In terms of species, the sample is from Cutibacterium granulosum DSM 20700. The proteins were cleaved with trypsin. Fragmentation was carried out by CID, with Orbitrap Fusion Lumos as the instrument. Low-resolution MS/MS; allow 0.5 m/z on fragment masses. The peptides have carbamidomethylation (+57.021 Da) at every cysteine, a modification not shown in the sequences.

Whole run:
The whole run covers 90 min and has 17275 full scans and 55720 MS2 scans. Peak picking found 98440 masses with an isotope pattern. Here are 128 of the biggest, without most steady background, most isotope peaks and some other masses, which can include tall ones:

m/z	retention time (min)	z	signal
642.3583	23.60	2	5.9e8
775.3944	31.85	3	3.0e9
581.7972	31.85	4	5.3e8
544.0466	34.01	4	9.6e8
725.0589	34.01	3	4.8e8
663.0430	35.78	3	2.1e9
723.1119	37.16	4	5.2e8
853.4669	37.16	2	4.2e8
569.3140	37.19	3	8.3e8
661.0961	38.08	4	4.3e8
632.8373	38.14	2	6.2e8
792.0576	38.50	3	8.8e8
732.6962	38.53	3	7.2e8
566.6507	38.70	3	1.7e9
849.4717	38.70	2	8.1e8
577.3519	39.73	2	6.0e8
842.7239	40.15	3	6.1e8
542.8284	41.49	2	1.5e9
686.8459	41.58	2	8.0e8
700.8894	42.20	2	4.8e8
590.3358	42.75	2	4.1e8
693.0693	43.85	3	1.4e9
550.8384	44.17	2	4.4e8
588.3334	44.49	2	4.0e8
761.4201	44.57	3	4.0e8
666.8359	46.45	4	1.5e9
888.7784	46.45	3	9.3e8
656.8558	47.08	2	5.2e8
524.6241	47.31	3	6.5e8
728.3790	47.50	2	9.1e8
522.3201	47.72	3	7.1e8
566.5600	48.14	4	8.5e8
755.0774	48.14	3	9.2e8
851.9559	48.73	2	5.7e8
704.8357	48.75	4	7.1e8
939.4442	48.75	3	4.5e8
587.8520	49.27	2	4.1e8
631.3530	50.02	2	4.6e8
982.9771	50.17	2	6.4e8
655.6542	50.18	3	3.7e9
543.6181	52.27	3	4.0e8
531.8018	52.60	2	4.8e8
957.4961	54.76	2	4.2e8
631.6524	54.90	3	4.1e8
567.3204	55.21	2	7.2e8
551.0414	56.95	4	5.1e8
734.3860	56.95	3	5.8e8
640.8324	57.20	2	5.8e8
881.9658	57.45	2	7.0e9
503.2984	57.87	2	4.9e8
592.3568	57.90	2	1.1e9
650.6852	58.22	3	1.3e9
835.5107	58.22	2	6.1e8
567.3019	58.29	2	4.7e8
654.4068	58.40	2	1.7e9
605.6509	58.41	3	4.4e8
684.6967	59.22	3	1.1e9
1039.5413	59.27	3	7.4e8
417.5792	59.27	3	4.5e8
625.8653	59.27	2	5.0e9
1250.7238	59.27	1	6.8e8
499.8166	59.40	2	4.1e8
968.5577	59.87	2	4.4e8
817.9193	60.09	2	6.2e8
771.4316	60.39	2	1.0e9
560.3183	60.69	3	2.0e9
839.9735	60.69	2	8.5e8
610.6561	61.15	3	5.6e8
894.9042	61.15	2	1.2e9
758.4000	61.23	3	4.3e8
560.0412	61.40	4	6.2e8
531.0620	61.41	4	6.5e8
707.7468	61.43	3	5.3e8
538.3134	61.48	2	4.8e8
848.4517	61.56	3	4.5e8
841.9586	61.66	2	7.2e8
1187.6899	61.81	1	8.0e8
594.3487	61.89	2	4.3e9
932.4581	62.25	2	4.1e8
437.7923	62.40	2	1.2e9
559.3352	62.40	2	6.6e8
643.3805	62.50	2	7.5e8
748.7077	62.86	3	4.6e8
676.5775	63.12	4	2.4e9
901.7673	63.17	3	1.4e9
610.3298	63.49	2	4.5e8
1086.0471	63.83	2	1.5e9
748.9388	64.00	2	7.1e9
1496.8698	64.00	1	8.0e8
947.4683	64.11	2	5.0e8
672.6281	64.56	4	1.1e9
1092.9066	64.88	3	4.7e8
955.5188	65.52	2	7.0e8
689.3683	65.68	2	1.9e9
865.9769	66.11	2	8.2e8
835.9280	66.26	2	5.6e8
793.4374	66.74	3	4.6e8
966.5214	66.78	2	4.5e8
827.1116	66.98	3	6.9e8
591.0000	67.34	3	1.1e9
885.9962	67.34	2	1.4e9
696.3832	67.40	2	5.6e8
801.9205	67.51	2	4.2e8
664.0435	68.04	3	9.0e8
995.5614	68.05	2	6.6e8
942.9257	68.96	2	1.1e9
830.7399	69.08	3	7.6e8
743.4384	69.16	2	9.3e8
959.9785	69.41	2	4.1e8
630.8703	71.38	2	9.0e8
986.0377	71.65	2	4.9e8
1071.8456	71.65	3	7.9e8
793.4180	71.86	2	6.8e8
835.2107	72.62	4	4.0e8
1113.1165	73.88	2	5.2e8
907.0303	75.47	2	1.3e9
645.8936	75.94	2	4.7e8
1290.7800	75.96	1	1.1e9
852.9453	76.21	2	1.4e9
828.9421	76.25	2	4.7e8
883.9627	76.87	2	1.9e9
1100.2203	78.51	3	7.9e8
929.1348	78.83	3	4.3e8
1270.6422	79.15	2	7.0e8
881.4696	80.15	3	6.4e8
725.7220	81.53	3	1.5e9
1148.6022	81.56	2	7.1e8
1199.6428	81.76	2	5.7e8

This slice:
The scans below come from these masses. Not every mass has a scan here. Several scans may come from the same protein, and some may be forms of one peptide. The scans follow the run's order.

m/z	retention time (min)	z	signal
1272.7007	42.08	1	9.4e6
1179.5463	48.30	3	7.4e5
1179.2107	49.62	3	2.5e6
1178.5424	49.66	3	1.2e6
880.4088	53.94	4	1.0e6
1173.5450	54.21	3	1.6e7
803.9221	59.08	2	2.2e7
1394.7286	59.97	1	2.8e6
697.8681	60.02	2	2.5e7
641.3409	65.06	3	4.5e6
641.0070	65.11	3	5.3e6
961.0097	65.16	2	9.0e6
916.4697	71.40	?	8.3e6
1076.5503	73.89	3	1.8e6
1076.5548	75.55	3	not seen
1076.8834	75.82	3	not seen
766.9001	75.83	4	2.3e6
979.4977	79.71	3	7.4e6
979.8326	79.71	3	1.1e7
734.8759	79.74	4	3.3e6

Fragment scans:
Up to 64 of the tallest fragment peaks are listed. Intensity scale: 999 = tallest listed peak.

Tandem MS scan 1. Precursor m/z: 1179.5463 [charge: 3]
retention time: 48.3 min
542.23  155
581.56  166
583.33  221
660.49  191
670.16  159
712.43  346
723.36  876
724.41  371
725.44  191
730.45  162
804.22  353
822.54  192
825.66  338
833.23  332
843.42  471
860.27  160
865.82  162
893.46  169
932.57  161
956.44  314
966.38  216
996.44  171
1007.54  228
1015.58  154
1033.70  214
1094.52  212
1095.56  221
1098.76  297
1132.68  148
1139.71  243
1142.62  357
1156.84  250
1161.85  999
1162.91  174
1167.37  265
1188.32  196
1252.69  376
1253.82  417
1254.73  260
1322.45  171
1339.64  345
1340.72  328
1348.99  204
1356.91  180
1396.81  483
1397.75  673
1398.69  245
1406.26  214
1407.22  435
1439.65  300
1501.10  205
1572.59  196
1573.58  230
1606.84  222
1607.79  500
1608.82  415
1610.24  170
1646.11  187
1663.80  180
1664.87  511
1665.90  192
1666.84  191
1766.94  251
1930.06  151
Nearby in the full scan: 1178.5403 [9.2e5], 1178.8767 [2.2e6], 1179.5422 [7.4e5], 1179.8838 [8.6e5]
Explained peaks:
723.36  y7
822.54  y8
893.46  y9
1007.54  y10
1094.52  y11
1252.69  y13
1396.81  y15
1606.84  y17
804.22  y17^2
1663.80  y18
1015.58  y30^3
843.42  b25^3
1356.91  b27^2
1406.26  b28^2
1132.68  b22-H2O^2
1339.64  y14 or b12
724.41  y7 isotope
Best hit: TPGHPEYGHTDFVETTTGPLGSGTSNAVGM[+15.9949]AMAAR with an M+3 precursor, 50%; alternatively TPGHPEYGHTDFVETTTGPLGSGTSNAVGMAM[+15.9949]AAR with an M+3 precursor, 40%
The peaks do not settle the modification site.

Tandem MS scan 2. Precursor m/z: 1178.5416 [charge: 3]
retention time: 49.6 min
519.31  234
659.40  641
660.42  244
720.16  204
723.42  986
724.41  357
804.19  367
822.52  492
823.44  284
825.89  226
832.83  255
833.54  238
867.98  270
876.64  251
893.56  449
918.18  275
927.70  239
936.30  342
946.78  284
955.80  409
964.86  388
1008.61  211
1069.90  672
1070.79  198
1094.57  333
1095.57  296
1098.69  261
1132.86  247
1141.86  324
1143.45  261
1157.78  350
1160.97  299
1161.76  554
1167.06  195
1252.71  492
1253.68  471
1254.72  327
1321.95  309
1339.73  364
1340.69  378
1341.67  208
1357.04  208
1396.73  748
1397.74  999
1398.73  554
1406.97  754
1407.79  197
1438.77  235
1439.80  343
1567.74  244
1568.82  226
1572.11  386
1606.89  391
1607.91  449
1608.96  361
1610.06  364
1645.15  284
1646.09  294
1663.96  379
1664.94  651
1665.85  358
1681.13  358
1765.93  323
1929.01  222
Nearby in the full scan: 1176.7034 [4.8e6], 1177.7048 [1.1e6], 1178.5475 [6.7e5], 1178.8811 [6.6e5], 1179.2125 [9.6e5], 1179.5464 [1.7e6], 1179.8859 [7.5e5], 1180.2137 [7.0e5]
Explained peaks:
519.31  y5
723.42  y7
822.52  y8
893.56  y9
1094.57  y11
1252.71  y13
1396.73  y15
1606.89  y17
804.19  y17^2
1663.96  y18
832.83  y18^2
918.18  y28^3
1438.77  b13
720.16  b13^2
1567.74  b14
936.30  b17^2
964.86  b18^2
1069.90  b20^2
1141.86  b22^2
1357.04  b27^2
1645.15  b33^2
1132.86  b22-H2O^2
876.64  b16-H2O^2 or y9-NH3
1339.73  y14 or b12
724.41  y7 isotope
823.44  y8 isotope
1253.68  y13 isotope
1568.82  b14 isotope
1607.91  y17 isotope
Best hit: TPGHPEYGHTDFVETTTGPLGSGTSNAVGM[+15.9949]AMAAR, 70%; alternatively TPGHPEYGHTDFVETTTGPLGSGTSNAVGMAM[+15.9949]AAR, 20%
The peaks do not settle the modification site.

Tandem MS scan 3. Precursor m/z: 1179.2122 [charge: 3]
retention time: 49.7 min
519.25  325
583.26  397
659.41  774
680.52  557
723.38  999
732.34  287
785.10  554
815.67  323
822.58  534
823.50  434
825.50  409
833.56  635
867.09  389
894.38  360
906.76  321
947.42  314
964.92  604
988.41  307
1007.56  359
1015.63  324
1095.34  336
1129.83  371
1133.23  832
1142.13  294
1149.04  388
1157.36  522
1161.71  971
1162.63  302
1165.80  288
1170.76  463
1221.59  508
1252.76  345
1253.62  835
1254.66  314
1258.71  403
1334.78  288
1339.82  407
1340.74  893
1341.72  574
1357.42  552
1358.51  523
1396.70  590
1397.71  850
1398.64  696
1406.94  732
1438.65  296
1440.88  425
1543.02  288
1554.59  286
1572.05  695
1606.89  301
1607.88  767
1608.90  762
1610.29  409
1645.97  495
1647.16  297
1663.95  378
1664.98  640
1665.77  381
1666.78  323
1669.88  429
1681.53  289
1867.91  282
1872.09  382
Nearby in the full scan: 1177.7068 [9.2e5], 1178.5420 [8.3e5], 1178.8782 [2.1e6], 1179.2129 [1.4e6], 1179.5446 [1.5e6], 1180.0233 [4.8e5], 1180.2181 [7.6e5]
Explained peaks:
519.25  y5
723.38  y7
822.58  y8
1007.56  y10
1252.76  y13
1396.70  y15
1606.89  y17
1663.95  y18
1015.63  y30^3
1438.65  b13
964.92  b18^2
732.34  b21^3
Best hit: TPGHPEYGHTDFVETTTGPLGSGTSNAVGM[+15.9949]AMAAR with an M+2 precursor, 65%; alternatively TPGHPEYGHTDFVETTTGPLGSGTSNAVGMAM[+15.9949]AAR with an M+2 precursor, 15%; alternatively TPGHPEYGHTDFVETTTGPLGSGTSN[+0.9840]AVGM[+15.9949]AMAAR with an M+1 precursor, 5%

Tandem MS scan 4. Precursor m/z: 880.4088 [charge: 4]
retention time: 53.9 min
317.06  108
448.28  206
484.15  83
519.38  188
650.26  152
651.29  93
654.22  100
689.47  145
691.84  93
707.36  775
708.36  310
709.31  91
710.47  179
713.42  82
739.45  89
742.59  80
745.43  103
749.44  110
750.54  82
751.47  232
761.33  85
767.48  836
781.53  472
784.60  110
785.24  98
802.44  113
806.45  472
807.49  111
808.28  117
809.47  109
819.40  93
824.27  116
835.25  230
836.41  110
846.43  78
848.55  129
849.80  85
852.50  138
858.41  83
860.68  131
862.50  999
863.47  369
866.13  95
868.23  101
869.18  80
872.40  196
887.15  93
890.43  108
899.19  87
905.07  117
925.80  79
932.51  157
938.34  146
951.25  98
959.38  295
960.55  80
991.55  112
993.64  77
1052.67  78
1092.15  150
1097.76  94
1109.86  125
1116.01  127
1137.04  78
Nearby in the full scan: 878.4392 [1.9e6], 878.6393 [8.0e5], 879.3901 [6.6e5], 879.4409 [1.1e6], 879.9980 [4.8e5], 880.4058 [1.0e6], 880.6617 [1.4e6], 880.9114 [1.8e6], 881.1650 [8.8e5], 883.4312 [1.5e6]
Explained peaks:
448.28  y4
519.38  y5
650.26  y6
707.36  y7
806.45  y8
991.55  y10
925.80  y20^2
784.60  b14^2
708.36  y7 isotope
807.49  y8 isotope
Best hit: TPGHPEYGHTDFVETTTGPLGSGTSNAVGMAMAAR with an M+1 precursor, 85%

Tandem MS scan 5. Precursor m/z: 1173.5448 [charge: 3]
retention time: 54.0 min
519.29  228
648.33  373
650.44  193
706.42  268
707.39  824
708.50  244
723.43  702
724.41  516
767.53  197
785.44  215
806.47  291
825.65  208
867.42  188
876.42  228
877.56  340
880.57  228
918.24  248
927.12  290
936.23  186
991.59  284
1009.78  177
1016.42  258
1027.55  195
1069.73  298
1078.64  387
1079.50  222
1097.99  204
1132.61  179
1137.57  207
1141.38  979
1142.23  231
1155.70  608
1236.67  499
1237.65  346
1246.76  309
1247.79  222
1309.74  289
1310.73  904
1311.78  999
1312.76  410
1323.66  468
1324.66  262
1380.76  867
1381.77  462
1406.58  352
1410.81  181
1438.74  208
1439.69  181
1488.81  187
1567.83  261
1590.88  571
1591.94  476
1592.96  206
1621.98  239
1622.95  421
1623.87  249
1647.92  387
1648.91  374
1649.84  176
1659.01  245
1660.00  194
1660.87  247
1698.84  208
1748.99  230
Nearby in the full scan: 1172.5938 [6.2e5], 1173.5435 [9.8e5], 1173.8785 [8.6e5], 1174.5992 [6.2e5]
Explained peaks:
519.29  y5
650.44  y6
707.39  y7
806.47  y8
877.56  y9
991.59  y10
1078.64  y11
1236.67  y13
1323.66  y14
1380.76  y15
1590.88  y17
1647.92  y18
1748.99  y19
1438.74  b13
1567.83  b14
936.23  b17^2
1069.73  b20^2
1097.99  b21^2
1141.38  b22^2
1406.58  b28^2
927.12  b17-H2O^2
1132.61  b22-H2O^2
708.50  y7 isotope
1079.50  y11 isotope
1237.65  y13 isotope
1324.66  y14 isotope
1381.77  y15 isotope
1439.69  b13 isotope
1591.94  y17 isotope
1648.91  y18 isotope
Best hit: TPGHPEYGHTDFVETTTGPLGSGTSNAVGMAMAAR with an M+1 precursor, 85%

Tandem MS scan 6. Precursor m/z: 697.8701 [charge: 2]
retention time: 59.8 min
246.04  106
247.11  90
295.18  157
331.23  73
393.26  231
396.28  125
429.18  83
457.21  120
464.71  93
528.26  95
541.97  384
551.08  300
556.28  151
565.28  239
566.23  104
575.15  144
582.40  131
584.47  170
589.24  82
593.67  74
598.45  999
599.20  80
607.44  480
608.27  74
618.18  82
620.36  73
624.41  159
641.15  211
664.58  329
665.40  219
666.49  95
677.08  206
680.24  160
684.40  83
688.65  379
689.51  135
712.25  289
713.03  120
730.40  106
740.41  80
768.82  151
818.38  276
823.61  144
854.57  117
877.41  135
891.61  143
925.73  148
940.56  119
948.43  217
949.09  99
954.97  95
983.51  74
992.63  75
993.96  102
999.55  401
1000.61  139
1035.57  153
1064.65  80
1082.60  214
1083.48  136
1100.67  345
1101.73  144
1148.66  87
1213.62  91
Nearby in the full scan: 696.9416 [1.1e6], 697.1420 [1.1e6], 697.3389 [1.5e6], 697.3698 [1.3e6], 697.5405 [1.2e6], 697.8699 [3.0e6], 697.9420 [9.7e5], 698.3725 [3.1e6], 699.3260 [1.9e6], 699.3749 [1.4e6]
Explained peaks:
295.18  y2
396.28  y3
877.41  y8
948.43  y9
1035.57  y10
1148.66  y11
624.41  y12^2
712.25  b7
999.55  b10
1100.67  b11
551.08  b11^2
1213.62  b12
607.44  b12^2
429.18  b4-H2O
1082.60  b11-H2O
575.15  b6 or y11^2
688.65  parent-H2O^2
1000.61  b10 isotope
1083.48  b11-H2O isotope
1101.73  b11 isotope
Best hit: FVLSAGHSSLTLY, 99%

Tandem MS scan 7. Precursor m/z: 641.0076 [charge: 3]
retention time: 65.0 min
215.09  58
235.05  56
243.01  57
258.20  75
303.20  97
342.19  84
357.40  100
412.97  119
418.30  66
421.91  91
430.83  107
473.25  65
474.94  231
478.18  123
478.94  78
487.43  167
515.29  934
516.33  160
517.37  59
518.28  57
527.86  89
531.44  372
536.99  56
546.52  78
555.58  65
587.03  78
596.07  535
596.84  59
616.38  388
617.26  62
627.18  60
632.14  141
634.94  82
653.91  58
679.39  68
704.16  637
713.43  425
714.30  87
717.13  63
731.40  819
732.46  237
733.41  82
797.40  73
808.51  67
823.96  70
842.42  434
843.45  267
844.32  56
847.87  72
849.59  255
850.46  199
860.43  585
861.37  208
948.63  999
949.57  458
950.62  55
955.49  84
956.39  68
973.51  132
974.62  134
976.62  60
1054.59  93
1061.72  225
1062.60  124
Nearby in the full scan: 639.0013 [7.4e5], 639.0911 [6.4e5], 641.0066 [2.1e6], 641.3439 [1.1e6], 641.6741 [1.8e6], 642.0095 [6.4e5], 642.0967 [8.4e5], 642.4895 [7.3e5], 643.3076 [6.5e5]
Explained peaks:
303.20  y3
418.30  y4
515.29  y5
258.20  y5^2
616.38  y6
731.40  y7
860.43  y8
430.83  y8^2
973.51  y9
487.43  y9^2
536.99  y10^2
797.40  y15^2
215.09  b2
679.39  b6
849.59  b8
948.63  b9
474.94  b9^2
1061.72  b10
531.44  b10^2
596.07  b11^2
704.16  b13^2
713.43  y7-H2O
842.42  y8-H2O
955.49  y9-H2O
1054.59  y10-H2O
527.86  y10-H2O^2
587.03  b11-H2O^2
516.33  y5 isotope
617.26  y6 isotope
714.30  y7-H2O isotope
732.46  y7 isotope
861.37  y8 isotope
949.57  b9 isotope
1062.60  b10 isotope
Best hit: DVLTHLGLVIEDTPDGAR, 99%

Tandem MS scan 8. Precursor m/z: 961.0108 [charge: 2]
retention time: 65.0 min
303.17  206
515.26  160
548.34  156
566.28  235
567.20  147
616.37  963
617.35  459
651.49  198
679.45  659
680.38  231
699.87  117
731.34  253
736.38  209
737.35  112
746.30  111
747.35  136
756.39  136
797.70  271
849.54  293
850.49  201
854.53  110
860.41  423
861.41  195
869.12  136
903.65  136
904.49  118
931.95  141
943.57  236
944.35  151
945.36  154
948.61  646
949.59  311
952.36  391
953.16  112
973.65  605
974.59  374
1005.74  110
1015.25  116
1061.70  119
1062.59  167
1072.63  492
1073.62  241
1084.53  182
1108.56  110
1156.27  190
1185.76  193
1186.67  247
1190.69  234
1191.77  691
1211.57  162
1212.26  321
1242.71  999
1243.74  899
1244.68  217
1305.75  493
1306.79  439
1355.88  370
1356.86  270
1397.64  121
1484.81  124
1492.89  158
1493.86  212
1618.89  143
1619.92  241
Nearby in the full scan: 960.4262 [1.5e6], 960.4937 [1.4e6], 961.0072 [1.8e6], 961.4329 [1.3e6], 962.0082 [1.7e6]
The same neutral mass as scan 7, in a different charge state and at about the same time. Recurring here: scan 7's b10, y3, y5, y6, y7, y8, y9 and y15^2.
Explained peaks:
303.17  y3
515.26  y5
616.37  y6
731.34  y7
860.41  y8
973.65  y9
1072.63  y10
1185.76  y11
1242.71  y12
1355.88  y13
1492.89  y14
797.70  y15^2
903.65  y17^2
566.28  b5
679.45  b6
736.38  b7
849.54  b8
948.61  b9
1061.70  b10
1190.69  b11
1305.75  b12
1618.89  b15
548.34  b5-H2O
651.49  a6
952.36  parent-H2O^2
617.35  y6 isotope
680.38  b6 isotope
737.35  b7 isotope
850.49  b8 isotope
861.41  y8 isotope
949.59  b9 isotope
974.59  y9 isotope
1073.62  y10 isotope
1243.74  y12 isotope
1306.79  b12 isotope
1356.86  y13 isotope
Best hit: DVLTHLGLVIEDTPDGAR, 99%

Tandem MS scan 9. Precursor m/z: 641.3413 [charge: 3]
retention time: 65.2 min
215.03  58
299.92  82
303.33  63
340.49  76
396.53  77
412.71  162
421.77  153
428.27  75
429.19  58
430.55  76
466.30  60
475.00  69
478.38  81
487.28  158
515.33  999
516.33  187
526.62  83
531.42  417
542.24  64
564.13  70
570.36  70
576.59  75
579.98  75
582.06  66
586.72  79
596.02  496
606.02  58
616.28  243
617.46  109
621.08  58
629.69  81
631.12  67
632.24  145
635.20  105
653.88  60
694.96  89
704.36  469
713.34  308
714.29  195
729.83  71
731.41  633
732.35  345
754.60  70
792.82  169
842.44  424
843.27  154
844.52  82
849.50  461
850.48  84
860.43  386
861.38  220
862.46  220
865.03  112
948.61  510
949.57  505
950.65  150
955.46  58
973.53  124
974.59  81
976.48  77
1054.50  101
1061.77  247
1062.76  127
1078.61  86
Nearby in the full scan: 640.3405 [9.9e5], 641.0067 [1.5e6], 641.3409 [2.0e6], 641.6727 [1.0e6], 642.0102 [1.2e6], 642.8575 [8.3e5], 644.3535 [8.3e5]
Explained peaks:
303.33  y3
515.33  y5
616.28  y6
731.41  y7
860.43  y8
973.53  y9
487.28  y9^2
340.49  b6^2
849.50  b8
948.61  b9
475.00  b9^2
1061.77  b10
531.42  b10^2
596.02  b11^2
704.36  b13^2
713.34  y7-H2O
842.44  y8-H2O
955.46  y9-H2O
478.38  y9-H2O^2
694.96  b13-H2O^2
865.03  b17-H2O^2
635.20  parent-H2O^3
516.33  y5 isotope
617.46  y6 isotope
732.35  y7 isotope
843.27  y8-H2O isotope
850.48  b8 isotope
861.38  y8 isotope
974.59  y9 isotope
1062.76  b10 isotope
Best hit: DVLTHLGLVIEDTPDGAR with an M+1 precursor, 99%

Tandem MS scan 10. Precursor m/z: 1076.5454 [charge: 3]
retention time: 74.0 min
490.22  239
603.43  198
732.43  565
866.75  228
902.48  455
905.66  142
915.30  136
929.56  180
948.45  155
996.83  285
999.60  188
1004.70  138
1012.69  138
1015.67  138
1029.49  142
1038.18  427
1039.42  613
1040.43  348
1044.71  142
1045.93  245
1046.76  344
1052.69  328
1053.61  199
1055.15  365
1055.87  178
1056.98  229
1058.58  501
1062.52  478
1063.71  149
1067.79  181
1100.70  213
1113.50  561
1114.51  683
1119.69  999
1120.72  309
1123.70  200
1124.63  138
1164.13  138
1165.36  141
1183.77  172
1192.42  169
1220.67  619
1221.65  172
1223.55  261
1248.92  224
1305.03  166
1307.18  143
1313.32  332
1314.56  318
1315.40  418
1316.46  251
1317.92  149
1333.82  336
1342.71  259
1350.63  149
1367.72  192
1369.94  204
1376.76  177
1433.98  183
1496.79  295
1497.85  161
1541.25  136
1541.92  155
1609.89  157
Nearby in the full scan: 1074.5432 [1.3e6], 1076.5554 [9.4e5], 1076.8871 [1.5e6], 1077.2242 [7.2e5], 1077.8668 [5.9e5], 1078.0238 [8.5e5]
Explained peaks:
490.22  y4
603.43  y5
732.43  y6
902.48  y8
1062.52  y9
1119.69  y10
1220.67  y11
1333.82  y12
1496.79  y13
1609.89  y14
999.60  b10
1100.70  b11
1376.76  b13
866.75  b16^2
948.45  b17^2
1004.70  b18^2
1055.15  b19^2
1192.42  b22^2
1248.92  b23^2
1313.32  b24^2
1369.94  b25^2
1541.25  b28^2 or y28^2
1063.71  y9 isotope
1120.72  y10 isotope
1221.65  y11 isotope
1497.85  y13 isotope
Best hit: FVLSAGHSSLTLYNQLYLTGCGLELDDLK, 99%

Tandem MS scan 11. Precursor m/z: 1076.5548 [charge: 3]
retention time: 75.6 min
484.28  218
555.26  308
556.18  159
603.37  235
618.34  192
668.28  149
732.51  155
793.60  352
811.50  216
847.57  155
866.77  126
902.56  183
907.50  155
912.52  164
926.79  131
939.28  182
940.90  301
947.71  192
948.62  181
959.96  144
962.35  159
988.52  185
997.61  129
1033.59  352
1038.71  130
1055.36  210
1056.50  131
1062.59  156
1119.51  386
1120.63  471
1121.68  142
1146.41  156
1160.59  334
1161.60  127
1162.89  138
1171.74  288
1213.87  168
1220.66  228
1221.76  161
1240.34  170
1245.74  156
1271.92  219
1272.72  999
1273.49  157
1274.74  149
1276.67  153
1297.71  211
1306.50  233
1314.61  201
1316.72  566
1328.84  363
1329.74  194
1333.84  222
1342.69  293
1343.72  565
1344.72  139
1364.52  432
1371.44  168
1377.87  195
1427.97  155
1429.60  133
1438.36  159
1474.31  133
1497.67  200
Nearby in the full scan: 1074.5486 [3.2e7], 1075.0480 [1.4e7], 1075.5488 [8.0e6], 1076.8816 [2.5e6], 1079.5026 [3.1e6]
Same precursor as scan 10, but 2 min later. The peaks in common include that scan's b19^2, y5, y6, y8, y9, y10, y11 and y12.
Explained peaks:
603.37  y5
732.51  y6
902.56  y8
1062.59  y9
1119.51  y10
1220.66  y11
1333.84  y12
926.79  y16^2
1171.74  y20^2
1213.87  b12
866.77  b16^2
1055.36  b19^2
1316.72  y12-NH3
1221.76  y11 isotope
Best hit: FVLSAGHSSLTLYNQLYLTGCGLELDDLK, 90%

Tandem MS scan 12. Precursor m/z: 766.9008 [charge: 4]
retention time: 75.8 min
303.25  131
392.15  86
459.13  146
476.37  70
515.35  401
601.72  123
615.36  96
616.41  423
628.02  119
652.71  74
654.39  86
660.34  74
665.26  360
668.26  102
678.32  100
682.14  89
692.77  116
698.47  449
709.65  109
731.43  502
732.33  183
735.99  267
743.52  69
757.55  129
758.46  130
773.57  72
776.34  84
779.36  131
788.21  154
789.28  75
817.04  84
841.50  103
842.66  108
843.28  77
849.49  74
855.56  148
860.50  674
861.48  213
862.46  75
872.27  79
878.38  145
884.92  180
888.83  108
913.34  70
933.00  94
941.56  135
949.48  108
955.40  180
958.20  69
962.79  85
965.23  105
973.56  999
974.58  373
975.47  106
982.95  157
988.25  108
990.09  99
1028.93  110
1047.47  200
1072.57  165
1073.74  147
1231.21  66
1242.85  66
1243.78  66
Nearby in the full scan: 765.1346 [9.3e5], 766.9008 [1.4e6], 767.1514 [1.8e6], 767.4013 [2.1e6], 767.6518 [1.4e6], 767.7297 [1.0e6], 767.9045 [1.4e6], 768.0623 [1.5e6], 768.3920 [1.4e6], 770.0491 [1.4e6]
Compared with scan 8, this peptide measures about 1143.57 Da heavier. Shared peaks include that scan's y3, y5, y6, y7, y8, y9, y10 and y12.
Explained peaks:
303.25  y3
515.35  y5
616.41  y6
731.43  y7
860.50  y8
973.56  y9
1072.57  y10
1242.85  y12
941.56  y26^3
665.26  b18^3
698.47  b19^3
988.25  b18-H2O^2
855.56  b15^2 or y24^3
732.33  y7 isotope
861.48  y8 isotope
974.58  y9 isotope
Best hit: KDWATADSIRDVLTHLGLVIEDTPDGAR, 90%

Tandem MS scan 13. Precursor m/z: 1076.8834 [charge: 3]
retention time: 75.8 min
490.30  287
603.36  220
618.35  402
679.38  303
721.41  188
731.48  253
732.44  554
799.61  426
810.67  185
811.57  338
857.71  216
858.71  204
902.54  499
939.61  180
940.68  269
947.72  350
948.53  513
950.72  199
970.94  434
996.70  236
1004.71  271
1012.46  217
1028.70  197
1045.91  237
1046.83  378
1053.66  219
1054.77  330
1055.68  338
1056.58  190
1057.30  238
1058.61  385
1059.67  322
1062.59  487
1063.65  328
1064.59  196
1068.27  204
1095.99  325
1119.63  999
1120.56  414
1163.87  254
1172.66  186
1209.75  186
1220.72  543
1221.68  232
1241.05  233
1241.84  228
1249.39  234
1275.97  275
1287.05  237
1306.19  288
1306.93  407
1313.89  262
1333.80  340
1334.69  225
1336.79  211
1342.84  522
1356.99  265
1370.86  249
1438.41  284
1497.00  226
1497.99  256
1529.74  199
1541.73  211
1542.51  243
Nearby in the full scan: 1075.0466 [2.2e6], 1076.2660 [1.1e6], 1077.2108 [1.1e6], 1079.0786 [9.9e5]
Explained peaks:
490.30  y4
603.36  y5
732.44  y6
902.54  y8
1062.59  y9
1119.63  y10
1220.72  y11
1333.80  y12
799.61  b8
1004.71  b18^2
1163.87  b21^2
1541.73  b28^2
857.71  b16-H2O^2
1063.65  y9 isotope
1120.56  y10 isotope
1221.68  y11 isotope
1334.69  y12 isotope
Best hit: FVLSAGHSSLTLYNQLYLTGCGLELDDLK with an M+1 precursor, 40%; alternatively FVLSAGHSSLTLYN[+0.9840]QLYLTGCGLELDDLK, 20%; alternatively FVLSAGHSSLTLYNQ[+0.9840]LYLTGCGLELDDLK, 15%

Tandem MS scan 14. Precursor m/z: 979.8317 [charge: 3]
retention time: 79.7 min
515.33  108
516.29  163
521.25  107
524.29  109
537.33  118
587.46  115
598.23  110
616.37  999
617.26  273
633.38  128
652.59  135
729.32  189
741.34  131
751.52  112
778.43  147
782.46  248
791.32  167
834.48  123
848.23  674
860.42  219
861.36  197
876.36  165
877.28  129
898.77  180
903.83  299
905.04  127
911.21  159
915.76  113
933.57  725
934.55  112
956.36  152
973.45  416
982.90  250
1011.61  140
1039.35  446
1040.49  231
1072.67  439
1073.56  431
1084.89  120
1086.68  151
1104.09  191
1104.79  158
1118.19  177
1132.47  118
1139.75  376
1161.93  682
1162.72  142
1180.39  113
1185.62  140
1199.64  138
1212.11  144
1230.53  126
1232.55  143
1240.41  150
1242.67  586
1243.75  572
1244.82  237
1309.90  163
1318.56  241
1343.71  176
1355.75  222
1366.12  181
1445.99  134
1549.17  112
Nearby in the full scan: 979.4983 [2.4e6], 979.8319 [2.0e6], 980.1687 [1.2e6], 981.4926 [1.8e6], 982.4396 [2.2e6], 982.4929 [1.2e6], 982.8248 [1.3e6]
Explained peaks: no assignments
Best hit: unidentified

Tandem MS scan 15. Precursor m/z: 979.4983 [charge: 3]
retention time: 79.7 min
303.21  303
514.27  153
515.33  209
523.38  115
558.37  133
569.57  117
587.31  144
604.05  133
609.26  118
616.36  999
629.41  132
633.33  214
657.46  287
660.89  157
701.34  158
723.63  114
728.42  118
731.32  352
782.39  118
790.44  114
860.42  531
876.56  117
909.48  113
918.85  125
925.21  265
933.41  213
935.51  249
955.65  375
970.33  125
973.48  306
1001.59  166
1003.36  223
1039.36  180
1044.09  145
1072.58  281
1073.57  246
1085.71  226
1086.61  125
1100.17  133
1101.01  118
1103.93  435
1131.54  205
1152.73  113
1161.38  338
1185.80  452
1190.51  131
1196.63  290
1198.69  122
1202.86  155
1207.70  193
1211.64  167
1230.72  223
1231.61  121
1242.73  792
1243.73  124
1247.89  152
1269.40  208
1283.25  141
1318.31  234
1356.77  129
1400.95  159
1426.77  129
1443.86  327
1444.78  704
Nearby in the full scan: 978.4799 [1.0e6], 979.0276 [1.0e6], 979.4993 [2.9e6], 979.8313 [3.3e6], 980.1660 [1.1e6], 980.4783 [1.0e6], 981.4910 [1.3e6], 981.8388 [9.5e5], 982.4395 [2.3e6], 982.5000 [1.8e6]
Compared with scan 12, the neutral mass is about 128.10 Da lighter. The peaks in common include that scan's y3, y5, y6, y7, y9, y10 and y12.
Explained peaks:
303.21  y3
515.33  y5
616.36  y6
731.32  y7
973.48  y9
1072.58  y10
1185.80  y11
1242.73  y12
1196.63  y22^2
1131.54  b10
1230.72  b11
1444.78  b13
876.56  b16^2
1103.93  b20^2
1161.38  b21^2
1211.64  b22^2
1426.77  b13-H2O
782.39  b14-H2O^2
1202.86  b22-H2O^2
860.42  y8 or b8
1039.36  y19^2 or b19^2
1231.61  b11 isotope
1243.73  y12 isotope
Best hit: DWATADSIRDVLTHLGLVIEDTPDGAR, 99%

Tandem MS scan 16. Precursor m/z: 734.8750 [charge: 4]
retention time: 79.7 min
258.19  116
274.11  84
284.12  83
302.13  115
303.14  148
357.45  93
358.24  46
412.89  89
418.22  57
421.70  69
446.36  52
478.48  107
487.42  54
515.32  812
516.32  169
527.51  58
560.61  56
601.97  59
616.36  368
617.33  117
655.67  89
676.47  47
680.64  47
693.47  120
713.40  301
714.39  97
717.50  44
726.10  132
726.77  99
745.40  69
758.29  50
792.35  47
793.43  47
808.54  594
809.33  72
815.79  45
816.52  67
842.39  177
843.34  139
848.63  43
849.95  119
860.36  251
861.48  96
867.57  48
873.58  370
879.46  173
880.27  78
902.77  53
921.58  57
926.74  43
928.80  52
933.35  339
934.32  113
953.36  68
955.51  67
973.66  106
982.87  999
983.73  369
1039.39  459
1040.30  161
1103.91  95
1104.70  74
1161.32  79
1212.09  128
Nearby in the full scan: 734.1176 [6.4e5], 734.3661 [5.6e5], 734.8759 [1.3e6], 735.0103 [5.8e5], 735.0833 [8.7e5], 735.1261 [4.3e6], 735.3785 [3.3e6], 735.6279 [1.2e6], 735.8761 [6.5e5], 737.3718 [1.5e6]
The same neutral mass as scan 15, at another charge and at about the same time. Shared peaks include scan 15's b20^2, b21^2, b22^2, y3, y5 and y6.
Explained peaks:
303.14  y3
418.22  y4
515.32  y5
258.19  y5^2
616.36  y6
487.42  y9^2
302.13  b2
933.35  b17^2
982.87  b18^2
655.67  b18^3
1103.91  b20^2
1161.32  b21^2
1212.09  b22^2
808.54  b22^3
955.51  y9-H2O
284.12  b2-H2O
867.57  b16-H2O^2
973.66  b18-H2O^2
274.11  a2
842.39  b8-H2O or y8-H2O
860.36  y8 or b8
1039.39  y19^2 or b19^2
516.32  y5 isotope
617.33  y6 isotope
Best hit: DWATADSIRDVLTHLGLVIEDTPDGAR, 90%

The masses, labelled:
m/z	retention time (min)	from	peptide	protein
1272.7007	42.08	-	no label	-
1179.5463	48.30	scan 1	TPGHPEYGHTDFVETTTGPLGSGTSNAVGM[+15.9949]AMAAR with an M+3 precursor (site uncertain)	Transketolase (A0A9X5LSZ4)
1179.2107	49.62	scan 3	TPGHPEYGHTDFVETTTGPLGSGTSNAVGM[+15.9949]AMAAR with an M+2 precursor (modification uncertain)	Transketolase (A0A9X5LSZ4)
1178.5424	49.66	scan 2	TPGHPEYGHTDFVETTTGPLGSGTSNAVGM[+15.9949]AMAAR (site uncertain)	Transketolase (A0A9X5LSZ4)
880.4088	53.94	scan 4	TPGHPEYGHTDFVETTTGPLGSGTSNAVGMAMAAR with an M+1 precursor	Transketolase (A0A9X5LSZ4)
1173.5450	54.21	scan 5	TPGHPEYGHTDFVETTTGPLGSGTSNAVGMAMAAR with an M+1 precursor	Transketolase (A0A9X5LSZ4)
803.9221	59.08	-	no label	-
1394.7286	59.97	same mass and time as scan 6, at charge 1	FVLSAGHSSLTLY	Transketolase (A0A9X5LSZ4)
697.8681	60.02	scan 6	FVLSAGHSSLTLY	Transketolase (A0A9X5LSZ4)
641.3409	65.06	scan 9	DVLTHLGLVIEDTPDGAR with an M+1 precursor	cysS
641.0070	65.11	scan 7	DVLTHLGLVIEDTPDGAR	cysS
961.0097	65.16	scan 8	DVLTHLGLVIEDTPDGAR	cysS
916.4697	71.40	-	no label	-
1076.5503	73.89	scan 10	FVLSAGHSSLTLYNQLYLTGCGLELDDLK	Transketolase (A0A9X5LSZ4)
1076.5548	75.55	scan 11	FVLSAGHSSLTLYNQLYLTGCGLELDDLK	Transketolase (A0A9X5LSZ4)
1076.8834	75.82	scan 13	FVLSAGHSSLTLYNQLYLTGCGLELDDLK with an M+1 precursor (only a guess)	Transketolase (A0A9X5LSZ4), if the peptide is right
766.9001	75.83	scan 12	KDWATADSIRDVLTHLGLVIEDTPDGAR	cysS
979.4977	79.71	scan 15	DWATADSIRDVLTHLGLVIEDTPDGAR	cysS
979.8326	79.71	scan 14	no label	-
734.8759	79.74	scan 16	DWATADSIRDVLTHLGLVIEDTPDGAR	cysS

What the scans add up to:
- Scans 1, 2, 3, 4, 5, 6, 10 and 11: 3 peptides of Transketolase (L860_08060, A0A9X5LSZ4). These scans cover residues 67-95 and 104-138 of its 686 residues. Scan 13 may belong here too.
- Scans 7, 8, 9, 12, 15 and 16: 3 peptides of Cysteine--tRNA ligase (cysS, U1GFK1). These scans cover residues 455-482 of its 486 residues.